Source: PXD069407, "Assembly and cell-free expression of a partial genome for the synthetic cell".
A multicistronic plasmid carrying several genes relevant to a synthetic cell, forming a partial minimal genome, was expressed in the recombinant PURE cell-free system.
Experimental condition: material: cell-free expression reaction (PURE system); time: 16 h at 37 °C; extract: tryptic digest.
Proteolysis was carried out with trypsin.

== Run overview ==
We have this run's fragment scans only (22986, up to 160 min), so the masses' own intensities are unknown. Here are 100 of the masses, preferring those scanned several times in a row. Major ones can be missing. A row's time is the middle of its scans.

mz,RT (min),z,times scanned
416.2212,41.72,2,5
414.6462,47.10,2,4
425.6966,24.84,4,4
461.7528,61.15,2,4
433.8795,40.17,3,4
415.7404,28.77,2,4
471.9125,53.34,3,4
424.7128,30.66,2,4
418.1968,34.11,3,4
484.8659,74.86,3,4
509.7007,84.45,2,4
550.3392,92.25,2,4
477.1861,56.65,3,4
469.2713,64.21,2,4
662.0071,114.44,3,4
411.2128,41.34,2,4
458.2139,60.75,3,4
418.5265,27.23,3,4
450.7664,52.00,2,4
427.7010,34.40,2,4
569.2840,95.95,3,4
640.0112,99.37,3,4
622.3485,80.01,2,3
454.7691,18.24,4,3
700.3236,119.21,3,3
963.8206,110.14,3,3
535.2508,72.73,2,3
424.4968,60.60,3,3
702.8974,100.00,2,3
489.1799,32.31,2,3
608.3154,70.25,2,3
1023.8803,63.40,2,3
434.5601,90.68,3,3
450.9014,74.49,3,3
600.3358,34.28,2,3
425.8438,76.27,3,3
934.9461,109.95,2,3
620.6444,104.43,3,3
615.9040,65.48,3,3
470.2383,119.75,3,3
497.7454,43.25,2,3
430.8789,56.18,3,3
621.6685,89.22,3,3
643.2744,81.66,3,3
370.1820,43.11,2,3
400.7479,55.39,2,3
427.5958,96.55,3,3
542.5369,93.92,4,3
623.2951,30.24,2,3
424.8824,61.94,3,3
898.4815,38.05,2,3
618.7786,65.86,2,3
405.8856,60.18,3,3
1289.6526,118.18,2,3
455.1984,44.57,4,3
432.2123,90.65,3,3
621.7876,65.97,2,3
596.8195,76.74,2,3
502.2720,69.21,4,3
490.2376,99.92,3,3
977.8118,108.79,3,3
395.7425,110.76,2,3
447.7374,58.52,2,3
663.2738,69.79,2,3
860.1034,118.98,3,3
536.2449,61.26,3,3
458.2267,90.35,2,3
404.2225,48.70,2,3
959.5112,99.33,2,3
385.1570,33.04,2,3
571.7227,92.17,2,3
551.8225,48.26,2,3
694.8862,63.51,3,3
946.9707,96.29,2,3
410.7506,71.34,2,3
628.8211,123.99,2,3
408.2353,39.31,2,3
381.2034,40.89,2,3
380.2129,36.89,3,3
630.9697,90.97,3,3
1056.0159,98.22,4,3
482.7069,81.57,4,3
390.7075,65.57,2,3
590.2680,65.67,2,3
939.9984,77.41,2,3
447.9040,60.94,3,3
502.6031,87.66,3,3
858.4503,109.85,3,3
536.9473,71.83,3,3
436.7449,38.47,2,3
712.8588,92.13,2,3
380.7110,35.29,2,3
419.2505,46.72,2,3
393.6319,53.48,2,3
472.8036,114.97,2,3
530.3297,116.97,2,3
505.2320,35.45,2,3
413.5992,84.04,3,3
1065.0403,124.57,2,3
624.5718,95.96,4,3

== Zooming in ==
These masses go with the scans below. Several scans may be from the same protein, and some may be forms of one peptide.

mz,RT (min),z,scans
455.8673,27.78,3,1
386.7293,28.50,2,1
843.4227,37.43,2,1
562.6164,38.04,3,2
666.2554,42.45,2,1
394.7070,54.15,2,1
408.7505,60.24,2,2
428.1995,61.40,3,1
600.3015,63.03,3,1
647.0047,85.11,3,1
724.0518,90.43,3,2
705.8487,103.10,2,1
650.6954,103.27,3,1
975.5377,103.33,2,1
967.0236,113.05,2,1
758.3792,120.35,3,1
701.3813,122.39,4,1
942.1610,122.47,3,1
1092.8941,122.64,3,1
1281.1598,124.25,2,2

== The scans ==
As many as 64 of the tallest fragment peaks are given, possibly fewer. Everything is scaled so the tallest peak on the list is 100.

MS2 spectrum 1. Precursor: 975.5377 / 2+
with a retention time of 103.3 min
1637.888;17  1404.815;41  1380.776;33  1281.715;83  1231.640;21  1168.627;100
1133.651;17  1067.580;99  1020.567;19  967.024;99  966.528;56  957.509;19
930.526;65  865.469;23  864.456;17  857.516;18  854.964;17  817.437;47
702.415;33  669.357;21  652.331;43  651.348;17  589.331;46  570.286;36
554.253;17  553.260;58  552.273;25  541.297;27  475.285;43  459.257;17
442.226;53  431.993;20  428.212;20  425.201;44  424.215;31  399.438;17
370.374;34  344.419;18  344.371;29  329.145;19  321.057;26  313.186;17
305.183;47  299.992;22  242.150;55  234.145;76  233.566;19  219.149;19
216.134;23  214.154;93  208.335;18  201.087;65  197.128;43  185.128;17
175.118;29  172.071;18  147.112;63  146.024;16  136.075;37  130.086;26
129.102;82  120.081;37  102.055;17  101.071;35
Best match: QLAEQVLTHLDLNGIASK
Posterior probability: 99%
Protein: Arginine--tRNA ligase (argS, P11875, Escherichia coli)
What each peak is: 1168.627 (y11); 1067.580 (y10); 967.024 (prec-NH3++); 214.154 (a2); 1281.715 (y12); 129.102 (y1-H2O); 234.145 (y2); 201.087 (int(AE)); 930.526 (y9); 147.112 (y1); 553.260 (b5-NH3); 966.528 (prec-H2O++); 242.150 (b2); 442.226 (b4); 817.437 (y8); 305.183 (y3); 589.331 (y6); 425.201 (b4-NH3); 652.331 (b6-NH3); 475.285 (y5); 570.286 (b5); 101.071 (a1); 1380.776 (y13); 702.415 (y7); 424.215 (b4-H2O); 130.086 (y1-NH3); 552.273 (b5-H2O); 216.134 (y2-H2O); 865.469 (b8-H2O); 1231.640 (b11-NH3); 669.357 (b6); 428.212 (int(AEQV)); 329.145 (int(AEQ)); 172.071 (int(NG)); 1637.888 (y15); 1133.651 (b10); 102.055 (Imm-E); 185.128 (int(LA)); 651.348 (b6-H2O); 313.186 (b3); 854.964 (y16++)

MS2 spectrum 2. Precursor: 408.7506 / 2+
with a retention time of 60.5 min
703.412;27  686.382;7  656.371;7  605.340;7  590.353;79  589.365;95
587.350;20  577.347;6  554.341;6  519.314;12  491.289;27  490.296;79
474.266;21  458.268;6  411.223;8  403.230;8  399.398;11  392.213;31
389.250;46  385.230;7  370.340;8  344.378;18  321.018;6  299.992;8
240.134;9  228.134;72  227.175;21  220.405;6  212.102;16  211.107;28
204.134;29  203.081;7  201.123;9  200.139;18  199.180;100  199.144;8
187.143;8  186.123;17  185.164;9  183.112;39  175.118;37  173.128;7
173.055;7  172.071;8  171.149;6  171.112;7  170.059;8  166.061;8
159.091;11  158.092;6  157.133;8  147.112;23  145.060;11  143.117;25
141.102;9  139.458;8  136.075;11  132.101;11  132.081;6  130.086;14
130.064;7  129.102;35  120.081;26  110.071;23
Best match: LNVTLTR
Posterior probability: 99%
Protein: Arginine--tRNA ligase (argS, P11875, Escherichia coli)
What each peak is: 589.365 (y5); 490.296 (y4); 228.134 (b2); 389.250 (y3); 175.118 (y1); 211.107 (b2-NH3); 703.412 (y6); 200.139 (a2); 411.223 (b4-NH3); 686.382 (y6-NH3); 158.092 (y1-NH3)

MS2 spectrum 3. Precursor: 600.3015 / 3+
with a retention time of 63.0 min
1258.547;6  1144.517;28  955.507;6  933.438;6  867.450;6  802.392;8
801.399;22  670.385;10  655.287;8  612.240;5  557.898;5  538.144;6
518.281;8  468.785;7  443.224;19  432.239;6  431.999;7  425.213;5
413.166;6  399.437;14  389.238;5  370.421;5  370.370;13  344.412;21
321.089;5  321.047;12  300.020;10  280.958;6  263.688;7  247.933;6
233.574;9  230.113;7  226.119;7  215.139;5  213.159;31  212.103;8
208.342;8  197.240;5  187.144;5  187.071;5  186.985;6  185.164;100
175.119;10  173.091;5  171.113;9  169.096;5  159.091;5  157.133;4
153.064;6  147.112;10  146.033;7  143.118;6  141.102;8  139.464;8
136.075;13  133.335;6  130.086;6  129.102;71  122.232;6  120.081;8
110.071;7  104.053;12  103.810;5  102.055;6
Best match: LVAEKNPDMPADELEK
Posterior probability: 99%
Protein: Arginine--tRNA ligase (argS, P11875, Escherichia coli)
What each peak is: 185.164 (a2); 129.102 (y1-H2O); 213.159 (b2); 1144.517 (y10); 801.399 (y7); 443.224 (int(AEKN)); 104.053 (Imm-M); 147.112 (y1); 655.287 (int(PADELE)); 518.281 (y4); 130.086 (y1-NH3); 867.450 (b8); 1258.547 (y11); 413.166 (int(PADE)); 102.055 (Imm-E); 389.238 (y3)

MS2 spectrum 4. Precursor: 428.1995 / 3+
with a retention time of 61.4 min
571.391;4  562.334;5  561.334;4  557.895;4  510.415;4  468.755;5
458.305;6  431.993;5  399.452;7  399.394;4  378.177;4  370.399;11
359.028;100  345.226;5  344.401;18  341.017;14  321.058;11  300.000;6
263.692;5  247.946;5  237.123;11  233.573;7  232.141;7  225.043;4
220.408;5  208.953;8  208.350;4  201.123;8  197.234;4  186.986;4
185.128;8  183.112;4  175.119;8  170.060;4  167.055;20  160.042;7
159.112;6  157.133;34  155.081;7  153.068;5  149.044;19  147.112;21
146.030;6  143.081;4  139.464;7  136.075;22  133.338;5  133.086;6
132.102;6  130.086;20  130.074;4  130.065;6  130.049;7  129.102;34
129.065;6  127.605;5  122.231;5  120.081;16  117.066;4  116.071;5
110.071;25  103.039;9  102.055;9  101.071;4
Best match: no confident match

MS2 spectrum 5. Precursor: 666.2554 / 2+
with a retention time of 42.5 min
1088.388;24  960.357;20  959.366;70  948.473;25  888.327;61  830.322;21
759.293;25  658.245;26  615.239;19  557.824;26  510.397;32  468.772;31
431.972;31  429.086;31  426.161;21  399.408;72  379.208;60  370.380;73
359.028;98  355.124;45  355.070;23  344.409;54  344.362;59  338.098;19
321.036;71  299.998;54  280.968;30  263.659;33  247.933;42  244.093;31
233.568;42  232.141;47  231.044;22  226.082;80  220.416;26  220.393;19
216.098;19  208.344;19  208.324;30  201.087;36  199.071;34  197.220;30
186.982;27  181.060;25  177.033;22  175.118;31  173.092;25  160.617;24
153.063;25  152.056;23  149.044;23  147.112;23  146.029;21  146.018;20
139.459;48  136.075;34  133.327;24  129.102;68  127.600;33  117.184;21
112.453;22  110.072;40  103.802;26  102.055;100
Best match: ENEATC(+305.07)FGR
Posterior probability: 85%
Protein: Bifunctional polymyxin resistance protein ArnA (arnA, P77398, Escherichia coli)
What each peak is: 102.055 (a1); 226.082 (b2-H2O); 959.366 (y6); 888.327 (y5); 379.208 (y3); 232.141 (y2); 355.124 (b3-H2O); 175.118 (y1); 244.093 (b2); 426.161 (b4-H2O); 216.098 (a2)

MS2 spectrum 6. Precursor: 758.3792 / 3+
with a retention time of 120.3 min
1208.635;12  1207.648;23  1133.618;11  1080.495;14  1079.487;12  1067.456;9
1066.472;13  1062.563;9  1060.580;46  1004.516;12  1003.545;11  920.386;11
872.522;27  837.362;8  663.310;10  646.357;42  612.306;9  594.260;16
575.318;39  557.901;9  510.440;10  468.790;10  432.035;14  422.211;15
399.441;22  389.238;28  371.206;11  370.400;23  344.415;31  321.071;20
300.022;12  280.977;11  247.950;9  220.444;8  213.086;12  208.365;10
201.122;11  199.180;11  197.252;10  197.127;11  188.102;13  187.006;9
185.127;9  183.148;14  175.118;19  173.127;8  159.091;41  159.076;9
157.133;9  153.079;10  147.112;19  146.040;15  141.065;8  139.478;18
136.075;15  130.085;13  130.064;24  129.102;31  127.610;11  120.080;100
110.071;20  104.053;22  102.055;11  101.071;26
Best match: ANHVGDWGTQFGMLIAWLEK
Posterior probability: 99%
Protein: Arginine--tRNA ligase (argS, P11875, Escherichia coli)
What each peak is: 120.080 (Imm-F); 1060.580 (y9); 646.357 (y5); 159.091 (Imm-W); 575.318 (y4); 129.102 (y1-H2O); 389.238 (y3); 872.522 (y7); 101.071 (Imm-Q); 1207.648 (y10); 104.053 (Imm-M); 110.071 (Imm-H); 147.112 (y1); 594.260 (b6); 422.211 (b4); 130.085 (y1-NH3); 1066.472 (b10); 371.206 (int(IAW)); 920.386 (b9-H2O); 102.055 (Imm-E); 185.127 (int(IA)); 159.076 (int(GT)); 157.133 (int(IA-CO)); 837.362 (b8); 141.065 (int(GT-H2O))

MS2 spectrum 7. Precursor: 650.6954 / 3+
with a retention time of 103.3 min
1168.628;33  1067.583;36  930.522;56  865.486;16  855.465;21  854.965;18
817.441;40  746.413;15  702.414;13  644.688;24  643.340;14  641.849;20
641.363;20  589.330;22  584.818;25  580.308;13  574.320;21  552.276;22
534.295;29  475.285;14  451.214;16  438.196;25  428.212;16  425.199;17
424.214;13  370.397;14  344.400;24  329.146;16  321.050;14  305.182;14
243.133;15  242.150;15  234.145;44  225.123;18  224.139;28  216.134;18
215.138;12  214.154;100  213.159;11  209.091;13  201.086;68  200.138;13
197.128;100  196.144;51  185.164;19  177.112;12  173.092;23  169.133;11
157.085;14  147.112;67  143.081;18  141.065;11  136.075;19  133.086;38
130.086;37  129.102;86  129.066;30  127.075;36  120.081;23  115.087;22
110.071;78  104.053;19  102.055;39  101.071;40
Same neutral mass as scan 1, at another charge and at about the same time. Recurring here: scan 1's y5, y6, y7, y8, y9, y10, y11 and y16++.
Best match: QLAEQVLTHLDLNGIASK
Posterior probability: 99%
Protein: Arginine--tRNA ligase (argS, P11875, Escherichia coli)
What each peak is: 214.154 (a2); 197.128 (int(LT-H2O)); 129.102 (y1-H2O); 110.071 (Imm-H); 201.086 (int(AE)); 147.112 (y1); 930.522 (y9); 234.145 (y2); 101.071 (a1); 817.441 (y8); 102.055 (Imm-E); 130.086 (y1-NH3); 1067.583 (y10); 1168.628 (y11); 534.295 (y10++); 224.139 (b2-H2O); 584.818 (y11++); 644.688 (prec-H2O+++); 173.092 (int(AE-CO)); 589.330 (y6); 552.276 (b5-H2O); 855.465 (y16++ 13C); 641.363 (y12++); 185.164 (int(VL-CO)); 225.123 (b2-NH3); 216.134 (y2-H2O); 854.965 (y16++); 425.199 (b4-NH3); 428.212 (int(AEQV)); 329.146 (int(AEQ)); 242.150 (b2); 746.413 (y14-NH3++); 305.182 (y3); 475.285 (y5); 424.214 (b4-H2O); 702.414 (y7); 215.138 (int(LT)); 213.159 (int(VL))

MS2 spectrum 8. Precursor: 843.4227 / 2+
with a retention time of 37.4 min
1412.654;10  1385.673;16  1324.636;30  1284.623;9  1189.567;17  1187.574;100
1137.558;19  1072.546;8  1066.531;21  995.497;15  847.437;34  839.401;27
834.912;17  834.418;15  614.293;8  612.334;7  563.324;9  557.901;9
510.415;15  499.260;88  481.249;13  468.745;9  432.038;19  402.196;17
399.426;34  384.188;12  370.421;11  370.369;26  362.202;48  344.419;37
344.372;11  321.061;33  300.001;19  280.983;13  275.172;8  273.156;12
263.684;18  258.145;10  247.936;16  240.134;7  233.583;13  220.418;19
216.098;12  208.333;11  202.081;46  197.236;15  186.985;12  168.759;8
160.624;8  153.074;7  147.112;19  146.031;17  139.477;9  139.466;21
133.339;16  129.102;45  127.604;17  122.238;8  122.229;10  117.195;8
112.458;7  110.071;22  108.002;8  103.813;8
Best match: SGGVTFAARPQDHSQK
Posterior probability: 99%
Protein: Large ribosomal subunit protein uL4 (rplD, P60725, Escherichia coli)
What each peak is: 1187.574 (b12); 499.260 (y4); 362.202 (y3); 202.081 (b3); 129.102 (y1-H2O); 847.437 (b9); 1324.636 (b13); 839.401 (y7); 110.071 (Imm-H); 1066.531 (y9); 1137.558 (y10); 147.112 (y1); 402.196 (b5); 834.912 (prec-NH3++); 1385.673 (y12); 834.418 (prec-H2O++); 995.497 (y8); 481.249 (y4-H2O); 384.188 (b5-H2O); 216.098 (int(SQ)); 258.145 (y2-NH3); 614.293 (y5); 1072.546 (b11); 275.172 (y2)

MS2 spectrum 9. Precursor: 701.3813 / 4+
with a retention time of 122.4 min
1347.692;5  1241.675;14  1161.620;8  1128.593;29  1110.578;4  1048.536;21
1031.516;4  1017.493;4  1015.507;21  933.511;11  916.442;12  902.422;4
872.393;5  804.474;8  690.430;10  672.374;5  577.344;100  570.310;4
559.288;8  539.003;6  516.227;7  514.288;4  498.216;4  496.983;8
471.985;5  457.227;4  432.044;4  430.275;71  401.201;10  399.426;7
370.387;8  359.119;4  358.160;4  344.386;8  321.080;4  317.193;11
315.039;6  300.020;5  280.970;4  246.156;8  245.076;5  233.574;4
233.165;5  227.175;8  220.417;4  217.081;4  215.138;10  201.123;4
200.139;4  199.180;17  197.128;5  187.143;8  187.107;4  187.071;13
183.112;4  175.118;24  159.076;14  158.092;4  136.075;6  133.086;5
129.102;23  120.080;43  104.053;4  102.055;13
Best match: LKDMALEDVLIITGELDENLFLAAR
Posterior probability: 99%
Protein: Large ribosomal subunit protein uL4 (rplD, P60725, Escherichia coli)
What each peak is: 577.344 (y5); 430.275 (y4); 120.080 (Imm-F); 1128.593 (b10); 175.118 (y1); 1048.536 (y9); 1015.507 (b9); 199.180 (int(LI-CO)); 1241.675 (b11); 159.076 (int(TG)); 187.071 (int(GE)); 102.055 (Imm-E); 916.442 (b8); 933.511 (y8); 317.193 (y3); 690.430 (y6); 215.138 (int(IT)); 401.201 (int(ITGE)); 804.474 (y7); 227.175 (int(LI)); 559.288 (b5); 246.156 (y2); 1161.620 (y10); 187.143 (int(IT-CO)); 1347.692 (y12); 245.076 (int(ED)); 672.374 (b6); 197.128 (int(IT-H2O)); 104.053 (Imm-M); 358.160 (int(LED)); 1031.516 (y9-NH3); 1110.578 (b10-H2O); 217.081 (int(ED-CO)); 359.119 (int(DEN)); 457.227 (int(LEDV)); 158.092 (y1-NH3)

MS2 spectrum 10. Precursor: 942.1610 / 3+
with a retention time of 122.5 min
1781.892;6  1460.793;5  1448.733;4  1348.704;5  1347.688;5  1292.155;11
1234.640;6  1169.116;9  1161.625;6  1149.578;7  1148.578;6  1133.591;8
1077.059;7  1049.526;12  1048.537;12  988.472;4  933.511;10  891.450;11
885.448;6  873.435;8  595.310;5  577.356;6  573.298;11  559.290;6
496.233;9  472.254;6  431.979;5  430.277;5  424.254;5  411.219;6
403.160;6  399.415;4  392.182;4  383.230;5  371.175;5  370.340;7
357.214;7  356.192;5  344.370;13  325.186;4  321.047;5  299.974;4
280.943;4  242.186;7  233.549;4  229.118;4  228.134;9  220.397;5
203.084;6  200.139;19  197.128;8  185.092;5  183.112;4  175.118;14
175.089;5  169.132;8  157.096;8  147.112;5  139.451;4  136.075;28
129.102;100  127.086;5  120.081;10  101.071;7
Relative to scan 9, the neutral mass is about 21.97 Da heavier. The peaks in common include scan 9's b5, y1, y4, y8, y9, y10 and y12.
Best match: LKDMALEDVLIITGELDENLFLAAR with a sodium ion in place of a proton (+21.982 Da); the site is not settled
Posterior probability: 90%
Protein: Large ribosomal subunit protein uL4 (rplD, P60725, Escherichia coli)
What each peak is: 175.118 (y1); 1048.537 (y9); 1292.155 (y23++); 120.081 (Imm-F); 933.511 (y8); 1169.116 (y21++); 1133.591 (y20++); 357.214 (b3); 242.186 (b2); 1077.059 (y19++); 559.290 (b5); 1234.640 (y22++); 1161.625 (y10); 430.277 (y4); 1347.688 (y12); 1448.733 (y13)

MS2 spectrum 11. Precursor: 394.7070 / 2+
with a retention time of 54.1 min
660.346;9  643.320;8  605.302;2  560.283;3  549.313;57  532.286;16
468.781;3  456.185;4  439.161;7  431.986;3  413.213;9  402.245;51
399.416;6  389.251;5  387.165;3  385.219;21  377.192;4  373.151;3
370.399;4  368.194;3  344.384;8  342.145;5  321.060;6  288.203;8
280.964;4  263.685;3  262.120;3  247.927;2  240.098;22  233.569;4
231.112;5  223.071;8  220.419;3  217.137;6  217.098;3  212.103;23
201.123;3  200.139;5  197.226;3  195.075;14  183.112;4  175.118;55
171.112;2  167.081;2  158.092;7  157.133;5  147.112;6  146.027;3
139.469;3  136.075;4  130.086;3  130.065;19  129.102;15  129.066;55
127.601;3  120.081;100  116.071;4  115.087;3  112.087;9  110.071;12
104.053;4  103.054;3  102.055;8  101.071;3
Best match: QGGSGNIR
Posterior probability: 85%
Protein: AnkB (AMF_476, B9KIM0, Anaplasma marginale)
What each peak is: 175.118 (y1); 402.245 (y3); 385.219 (y3-NH3); 112.087 (Imm-R-NH3); 660.346 (y7); 288.203 (y2); 643.320 (y7-NH3); 158.092 (a2); 387.165 (b5); 101.071 (a1)

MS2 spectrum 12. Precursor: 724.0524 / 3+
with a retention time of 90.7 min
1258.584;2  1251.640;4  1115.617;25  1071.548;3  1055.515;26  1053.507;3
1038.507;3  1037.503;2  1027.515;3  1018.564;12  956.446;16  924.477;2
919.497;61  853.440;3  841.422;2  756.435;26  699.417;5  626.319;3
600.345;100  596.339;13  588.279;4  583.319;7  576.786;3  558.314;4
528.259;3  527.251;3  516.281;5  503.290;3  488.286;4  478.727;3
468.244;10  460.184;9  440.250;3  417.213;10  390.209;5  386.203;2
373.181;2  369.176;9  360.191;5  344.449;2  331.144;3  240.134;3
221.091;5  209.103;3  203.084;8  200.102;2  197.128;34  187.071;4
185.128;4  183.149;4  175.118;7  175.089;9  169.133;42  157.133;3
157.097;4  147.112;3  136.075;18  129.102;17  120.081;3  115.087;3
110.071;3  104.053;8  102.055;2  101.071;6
Best match: MAQEKPGVDVPVYGVPINTR
Posterior probability: 75%
What each peak is: 600.345 (y5); 919.497 (y8); 169.133 (int(VP-CO)); 197.128 (int(VP)); 1055.515 (b10); 756.435 (y7); 1115.617 (y10); 136.075 (Imm-Y); 129.102 (int(GV-CO)); 956.446 (b9); 1018.564 (y9); 417.213 (int(PVYG)); 468.244 (int(PGVDV)); 175.089 (a2); 460.184 (b4); 369.176 (int(PGVD)); 203.084 (b2); 104.053 (Imm-M); 583.319 (y5-NH3); 175.118 (y1); 101.071 (Imm-Q); 390.209 (y3); 360.191 (int(PVY)); 221.091 (int(YG)); 516.281 (int(PVYGV)); 699.417 (y6); 558.314 (y10++); 1251.640 (b12); 588.279 (b5); 157.097 (int(GV)); 478.727 (b9++); 528.259 (b10++); 576.786 (b11++); 503.290 (y4); 1027.515 (a10); 626.319 (b12++); 1038.507 (b10-H2O 13C); 331.144 (b3); 1037.503 (b10-H2O); 200.102 (int(AQ)); 373.181 (y3-NH3); 386.203 (int(QEK)); 102.055 (Imm-E); 841.422 (b8)

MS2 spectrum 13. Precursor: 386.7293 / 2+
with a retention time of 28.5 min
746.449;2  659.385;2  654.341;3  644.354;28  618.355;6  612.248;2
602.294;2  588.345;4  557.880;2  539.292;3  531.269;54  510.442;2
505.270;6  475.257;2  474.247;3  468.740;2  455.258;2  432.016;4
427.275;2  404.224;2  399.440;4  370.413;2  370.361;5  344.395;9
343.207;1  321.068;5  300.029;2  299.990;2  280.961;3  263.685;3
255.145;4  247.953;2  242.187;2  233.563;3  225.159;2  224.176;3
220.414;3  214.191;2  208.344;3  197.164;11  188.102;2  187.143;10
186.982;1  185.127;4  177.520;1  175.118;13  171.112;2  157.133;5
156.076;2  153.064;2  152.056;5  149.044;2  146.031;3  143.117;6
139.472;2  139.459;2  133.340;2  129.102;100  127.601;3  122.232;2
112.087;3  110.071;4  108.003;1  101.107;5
Best match: KLGMAPR
Posterior probability: 99%
Protein: Arginine--tRNA ligase (argS, P11875, Escherichia coli)
What each peak is: 531.269 (y5); 644.354 (y6); 175.118 (y1); 101.107 (a1); 255.145 (y2-NH3); 224.176 (b2-H2O); 474.247 (y4); 112.087 (Imm-R-NH3); 242.187 (b2); 214.191 (a2); 225.159 (b2-NH3); 343.207 (y3)
Another precursor seems to contribute: AKTIKITQTR (3+, m/z 387.24): 404.224 (y3); 505.270 (y4); 618.355 (y5); 746.449 (y6)

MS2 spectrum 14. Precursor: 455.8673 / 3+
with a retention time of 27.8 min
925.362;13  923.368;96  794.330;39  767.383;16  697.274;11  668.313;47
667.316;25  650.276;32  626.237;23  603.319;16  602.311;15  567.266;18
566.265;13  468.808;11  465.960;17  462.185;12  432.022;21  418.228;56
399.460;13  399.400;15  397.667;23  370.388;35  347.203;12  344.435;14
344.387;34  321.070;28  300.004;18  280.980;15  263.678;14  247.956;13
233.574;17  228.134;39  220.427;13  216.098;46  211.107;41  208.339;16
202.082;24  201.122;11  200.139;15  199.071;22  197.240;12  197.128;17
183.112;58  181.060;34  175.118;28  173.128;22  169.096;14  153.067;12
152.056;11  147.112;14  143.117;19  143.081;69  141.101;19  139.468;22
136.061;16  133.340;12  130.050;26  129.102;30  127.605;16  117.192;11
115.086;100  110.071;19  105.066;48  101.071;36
Best match: LNSQPAC(+305.07)TAR
Posterior probability: 40%
Protein: Bifunctional polymyxin resistance protein ArnA (arnA, P77398, Escherichia coli), if the peptide is right
What each peak is: 923.368 (y6); 211.107 (b2-NH3); 228.134 (b2); 101.071 (Imm-Q); 175.118 (y1); 200.139 (a2); 462.185 (y6++); 347.203 (y3)

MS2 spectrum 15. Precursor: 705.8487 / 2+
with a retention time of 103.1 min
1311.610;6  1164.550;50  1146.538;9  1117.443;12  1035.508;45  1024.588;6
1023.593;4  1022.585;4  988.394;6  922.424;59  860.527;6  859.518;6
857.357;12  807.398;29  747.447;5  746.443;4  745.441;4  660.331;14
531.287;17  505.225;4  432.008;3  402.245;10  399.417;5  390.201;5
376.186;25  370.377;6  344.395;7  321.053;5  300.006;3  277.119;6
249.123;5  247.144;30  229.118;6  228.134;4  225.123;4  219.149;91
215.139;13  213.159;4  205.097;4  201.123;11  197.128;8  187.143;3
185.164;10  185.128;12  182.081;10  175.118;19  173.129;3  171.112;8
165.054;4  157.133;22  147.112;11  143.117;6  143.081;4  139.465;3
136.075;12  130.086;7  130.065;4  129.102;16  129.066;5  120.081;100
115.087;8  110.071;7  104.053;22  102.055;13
Best match: VFELDFEENLR
Posterior probability: 99%
Protein: Bifunctional polymyxin resistance protein ArnA (arnA, P77398, Escherichia coli)
What each peak is: 120.081 (Imm-F); 219.149 (a2); 922.424 (y7); 1164.550 (y9); 1035.508 (y8); 247.144 (b2); 807.398 (y6); 376.186 (b3); 175.118 (y1); 531.287 (y4); 660.331 (y5); 102.055 (Imm-E); 201.123 (int(LD-CO)); 402.245 (y3); 1146.538 (y9-H2O); 229.118 (int(LD)); 277.119 (int(FE)); 1311.610 (y10); 249.123 (int(FE-CO)); 390.201 (int(FEL)); 505.225 (int(FELD)); 228.134 (int(NL))

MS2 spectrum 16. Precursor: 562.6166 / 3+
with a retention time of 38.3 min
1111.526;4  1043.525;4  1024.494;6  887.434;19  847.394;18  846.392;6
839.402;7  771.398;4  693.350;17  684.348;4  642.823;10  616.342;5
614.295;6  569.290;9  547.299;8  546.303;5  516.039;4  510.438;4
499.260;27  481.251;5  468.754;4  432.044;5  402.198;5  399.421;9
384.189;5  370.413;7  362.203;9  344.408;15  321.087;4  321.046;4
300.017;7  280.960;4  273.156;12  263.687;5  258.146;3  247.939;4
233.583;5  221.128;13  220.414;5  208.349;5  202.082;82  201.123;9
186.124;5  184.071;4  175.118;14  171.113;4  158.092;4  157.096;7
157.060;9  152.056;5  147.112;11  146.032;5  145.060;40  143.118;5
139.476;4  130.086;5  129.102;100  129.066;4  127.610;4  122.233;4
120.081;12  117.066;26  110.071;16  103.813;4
Same neutral mass as scan 8, at another charge. The peaks in common include scan 8's b3, b5, y1, y3, y4, y5 and y7.
Best match: SGGVTFAARPQDHSQK
Posterior probability: 99%
Protein: Large ribosomal subunit protein uL4 (rplD, P60725, Escherichia coli)
What each peak is: 129.102 (y1-H2O); 202.082 (b3); 145.060 (b2); 499.260 (y4); 117.066 (a2); 693.350 (y12++); 110.071 (Imm-H); 120.081 (Imm-F); 147.112 (y1); 642.823 (y11++); 569.290 (y10++); 362.203 (y3); 201.123 (int(VT)); 839.402 (y7); 157.096 (int(GV)); 614.295 (y5); 130.086 (y1-NH3); 402.198 (b5); 384.189 (b5-H2O); 481.251 (y4-H2O); 771.398 (y14++); 684.348 (y12-H2O++); 184.071 (b3-H2O); 258.146 (y2-NH3)

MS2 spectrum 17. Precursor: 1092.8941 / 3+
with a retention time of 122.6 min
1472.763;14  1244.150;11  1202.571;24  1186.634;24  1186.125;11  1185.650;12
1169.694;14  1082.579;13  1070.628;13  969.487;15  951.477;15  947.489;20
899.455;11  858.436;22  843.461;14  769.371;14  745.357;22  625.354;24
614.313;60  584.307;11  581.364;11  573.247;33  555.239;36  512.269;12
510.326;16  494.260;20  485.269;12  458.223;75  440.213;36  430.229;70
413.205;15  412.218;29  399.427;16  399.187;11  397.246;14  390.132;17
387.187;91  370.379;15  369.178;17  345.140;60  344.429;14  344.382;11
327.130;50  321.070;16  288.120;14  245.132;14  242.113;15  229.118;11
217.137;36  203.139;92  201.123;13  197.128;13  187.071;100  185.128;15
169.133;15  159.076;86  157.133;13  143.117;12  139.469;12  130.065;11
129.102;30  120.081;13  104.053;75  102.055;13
Best match: DATGIDPVSLIAFDKVVMTADAVKQVEEMLA
Posterior probability: 90%
Protein: Large ribosomal subunit protein uL4 (rplD, P60725, Escherichia coli)
What each peak is: 187.071 (b2); 203.139 (y2); 387.187 (int(TGID)); 159.076 (a2); 458.223 (b5); 104.053 (Imm-M); 430.229 (a5); 345.140 (b4); 327.130 (b4-H2O); 440.213 (b5-H2O); 217.137 (int(ML-CO)); 555.239 (b6-H2O); 573.247 (b6); 858.436 (y16-H2O++); 947.489 (y8); 390.132 (int(EEM)); 510.326 (int(PVSLI)); 951.477 (b10-H2O); 169.133 (int(PV-CO)); 185.128 (y2-H2O); 969.487 (b10); 397.246 (int(PVSL)); 769.371 (b8); 288.120 (b3); 245.132 (int(ML)); 201.123 (int(SL)); 1082.579 (b11); 120.081 (Imm-F); 102.055 (Imm-E); 197.128 (int(PV)); 485.269 (int(KQVE)); 581.364 (int(PVSLIA)); 229.118 (int(ID)); 399.187 (int(DPVS))

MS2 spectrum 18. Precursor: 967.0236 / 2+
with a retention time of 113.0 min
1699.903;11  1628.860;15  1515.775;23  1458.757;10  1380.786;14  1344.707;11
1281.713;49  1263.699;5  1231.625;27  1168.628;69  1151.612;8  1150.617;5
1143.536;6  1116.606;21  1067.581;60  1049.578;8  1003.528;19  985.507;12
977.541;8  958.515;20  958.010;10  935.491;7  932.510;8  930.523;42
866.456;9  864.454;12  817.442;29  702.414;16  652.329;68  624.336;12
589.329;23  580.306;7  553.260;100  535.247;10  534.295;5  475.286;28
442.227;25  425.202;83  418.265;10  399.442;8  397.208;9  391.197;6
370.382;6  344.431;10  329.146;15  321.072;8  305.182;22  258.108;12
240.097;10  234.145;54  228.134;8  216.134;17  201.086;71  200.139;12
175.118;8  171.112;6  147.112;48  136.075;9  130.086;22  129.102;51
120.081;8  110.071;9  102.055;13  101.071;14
Against scan 1, this peptide measures about 17.03 Da lighter. Recurring here: that scan's y6, y7, y8, y9, y10, y11, y12 and y13. Shifted by that mass: that scan's b4 to 425.202, b5 to 553.260, b6 to 652.329, b10 to 1116.606.
Best match: (-17.03)-QLAEQVLTHLDLNGIASK
Posterior probability: 99%
Protein: Arginine--tRNA ligase (argS, P11875, Escherichia coli)
What each peak is: 553.260 (b5); 425.202 (b4); 201.086 (int(AE)); 1168.628 (y11); 652.329 (b6); 1067.581 (y10); 234.145 (y2); 129.102 (y1-H2O); 1281.713 (y12); 147.112 (y1); 930.523 (y9); 817.442 (y8); 475.286 (y5); 1231.625 (b11); 442.227 (int(LAEQ)); 589.329 (y6); 1515.775 (b14); 130.086 (y1-NH3); 305.182 (y3); 1116.606 (b10); 958.515 (prec-NH3++); 216.134 (y2-H2O); 702.414 (y7); 329.146 (int(AEQ)); 1628.860 (b15); 1380.786 (y13); 101.071 (Imm-Q); 102.055 (Imm-E); 624.336 (a6); 200.139 (int(QV-CO)); 258.108 (int(EQ)); 985.507 (b9-H2O); 1344.707 (b12); 1699.903 (b16); 958.010 (prec-H2O++); 418.265 (y4); 240.097 (int(EQ-H2O)); 1458.757 (b13); 535.247 (b5-H2O); 110.071 (Imm-H); 866.456 (b8); 397.208 (a4); 228.134 (int(QV)); 1049.578 (y10-H2O); 1151.612 (y11-NH3); 171.112 (int(GI)); 534.295 (y10++); 1150.617 (y11-H2O); 1263.699 (y12-H2O)

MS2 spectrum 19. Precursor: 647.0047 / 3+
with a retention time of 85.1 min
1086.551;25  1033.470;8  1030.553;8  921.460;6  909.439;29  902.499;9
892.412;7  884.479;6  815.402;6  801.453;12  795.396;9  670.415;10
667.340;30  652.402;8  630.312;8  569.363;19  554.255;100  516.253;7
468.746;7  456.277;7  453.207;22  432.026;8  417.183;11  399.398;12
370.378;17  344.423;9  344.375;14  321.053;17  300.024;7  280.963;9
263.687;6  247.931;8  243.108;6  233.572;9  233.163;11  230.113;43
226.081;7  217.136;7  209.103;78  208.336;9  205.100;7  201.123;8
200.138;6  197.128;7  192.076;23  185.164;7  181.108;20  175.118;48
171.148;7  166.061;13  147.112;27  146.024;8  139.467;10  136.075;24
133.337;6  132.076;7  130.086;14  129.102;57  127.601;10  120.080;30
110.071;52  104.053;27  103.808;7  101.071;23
Best match: KLVDITMTQNQITYDR
Posterior probability: 99%
Protein: Arginine--tRNA ligase (argS, P11875, Escherichia coli)
What each peak is: 554.255 (y4); 175.118 (y1); 667.340 (y5); 909.439 (y7); 104.053 (Imm-M); 136.075 (Imm-Y); 101.071 (Imm-Q); 453.207 (y3); 569.363 (b5); 801.453 (b7); 670.415 (b6); 795.396 (y6); 902.499 (b8); 1030.553 (b9); 652.402 (b6-H2O); 892.412 (y7-NH3); 456.277 (b4); 884.479 (b8-H2O)

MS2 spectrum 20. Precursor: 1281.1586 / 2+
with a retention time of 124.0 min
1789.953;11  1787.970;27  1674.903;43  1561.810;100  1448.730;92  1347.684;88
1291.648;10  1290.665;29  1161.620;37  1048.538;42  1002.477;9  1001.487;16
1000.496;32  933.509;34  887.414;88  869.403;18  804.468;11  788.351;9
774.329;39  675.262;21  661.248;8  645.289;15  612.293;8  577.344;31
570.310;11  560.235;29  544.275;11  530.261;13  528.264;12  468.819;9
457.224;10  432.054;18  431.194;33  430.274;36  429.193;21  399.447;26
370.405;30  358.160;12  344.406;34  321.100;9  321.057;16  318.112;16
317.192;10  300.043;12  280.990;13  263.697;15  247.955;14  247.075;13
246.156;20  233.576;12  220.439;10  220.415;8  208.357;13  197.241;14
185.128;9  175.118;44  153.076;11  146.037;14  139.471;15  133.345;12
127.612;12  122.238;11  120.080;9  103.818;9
Compared with scan 9, the neutral mass is about 241.19 Da lighter. Shared peaks include that scan's y3, y4, y5, y7, y8, y9, y10 and y12. Shifted by that mass: scan 9's b8 to 675.262 (b6 here), b9 to 774.329 (b7 here), b10 to 887.414 (b8 here), b11 to 1000.496 (b9 here).
Best match: DMALEDVLIITGELDENLFLAAR
Posterior probability: 99%
Protein: Large ribosomal subunit protein uL4 (rplD, P60725, Escherichia coli)
What each peak is: 1561.810 (y14); 1448.730 (y13); 1347.684 (y12); 887.414 (b8); 175.118 (y1); 1674.903 (y15); 1048.538 (y9); 774.329 (b7); 1161.620 (y10); 430.274 (y4); 933.509 (y8); 431.194 (b4); 1000.496 (b9); 577.344 (y5); 560.235 (b5); 1290.665 (y11); 1787.970 (y16); 429.193 (int(ALED)); 675.262 (b6); 246.156 (y2); 869.403 (b8-H2O); 318.112 (b3); 247.075 (b2); 358.160 (int(LED)); 804.468 (y7); 457.224 (int(LEDV)); 317.192 (y3); 185.128 (int(AL)); 120.080 (Imm-F)

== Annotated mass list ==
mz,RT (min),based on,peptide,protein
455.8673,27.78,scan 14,LNSQPAC(+305.07)TAR (only a guess),"arnA, if the peptide is right"
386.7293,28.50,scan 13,KLGMAPR,argS
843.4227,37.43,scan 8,SGGVTFAARPQDHSQK,rplD
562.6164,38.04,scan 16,SGGVTFAARPQDHSQK,rplD
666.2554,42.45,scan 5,ENEATC(+305.07)FGR,arnA
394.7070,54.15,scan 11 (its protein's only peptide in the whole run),QGGSGNIR,AnkB (B9KIM0) (rests on one peptide)
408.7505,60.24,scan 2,LNVTLTR,argS
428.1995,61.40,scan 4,not assigned,-
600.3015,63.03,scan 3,LVAEKNPDMPADELEK,argS
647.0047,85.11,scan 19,KLVDITMTQNQITYDR,argS
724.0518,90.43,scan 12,MAQEKPGVDVPVYGVPINTR (uncertain),-
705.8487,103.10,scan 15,VFELDFEENLR,arnA
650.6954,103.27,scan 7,QLAEQVLTHLDLNGIASK,argS
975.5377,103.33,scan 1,QLAEQVLTHLDLNGIASK,argS
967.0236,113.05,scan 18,(-17.03)-QLAEQVLTHLDLNGIASK,argS
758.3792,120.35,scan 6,ANHVGDWGTQFGMLIAWLEK,argS
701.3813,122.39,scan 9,LKDMALEDVLIITGELDENLFLAAR,rplD
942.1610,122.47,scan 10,"LKDMALEDVLIITGELDENLFLAAR plus a sodium ion in place of a proton (+21.982 Da), site not determined",rplD
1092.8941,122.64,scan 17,DATGIDPVSLIAFDKVVMTADAVKQVEEMLA,rplD
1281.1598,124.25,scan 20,DMALEDVLIITGELDENLFLAAR,rplD

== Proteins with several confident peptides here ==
- Scans 1, 2, 3, 6, 7, 13, 18 and 19: 6 peptides of Arginine--tRNA ligase (argS, P11875, Escherichia coli). These scans cover residues 50-74, 156-175, 230-252 and 404-419 of its 577 residues.
- Scans 5 and 15: 2 peptides of Bifunctional polymyxin resistance protein ArnA (arnA, P77398, Escherichia coli). These scans cover residues 192-200 and 405-415 of its 660 residues. Scan 14 may belong here too.
- Scans 8, 9, 10, 16, 17 and 20: 4 peptides of Large ribosomal subunit protein uL4 (rplD, P60725, Escherichia coli). These scans cover residues 80-95, 138-162 and 171-201 of its 201 residues.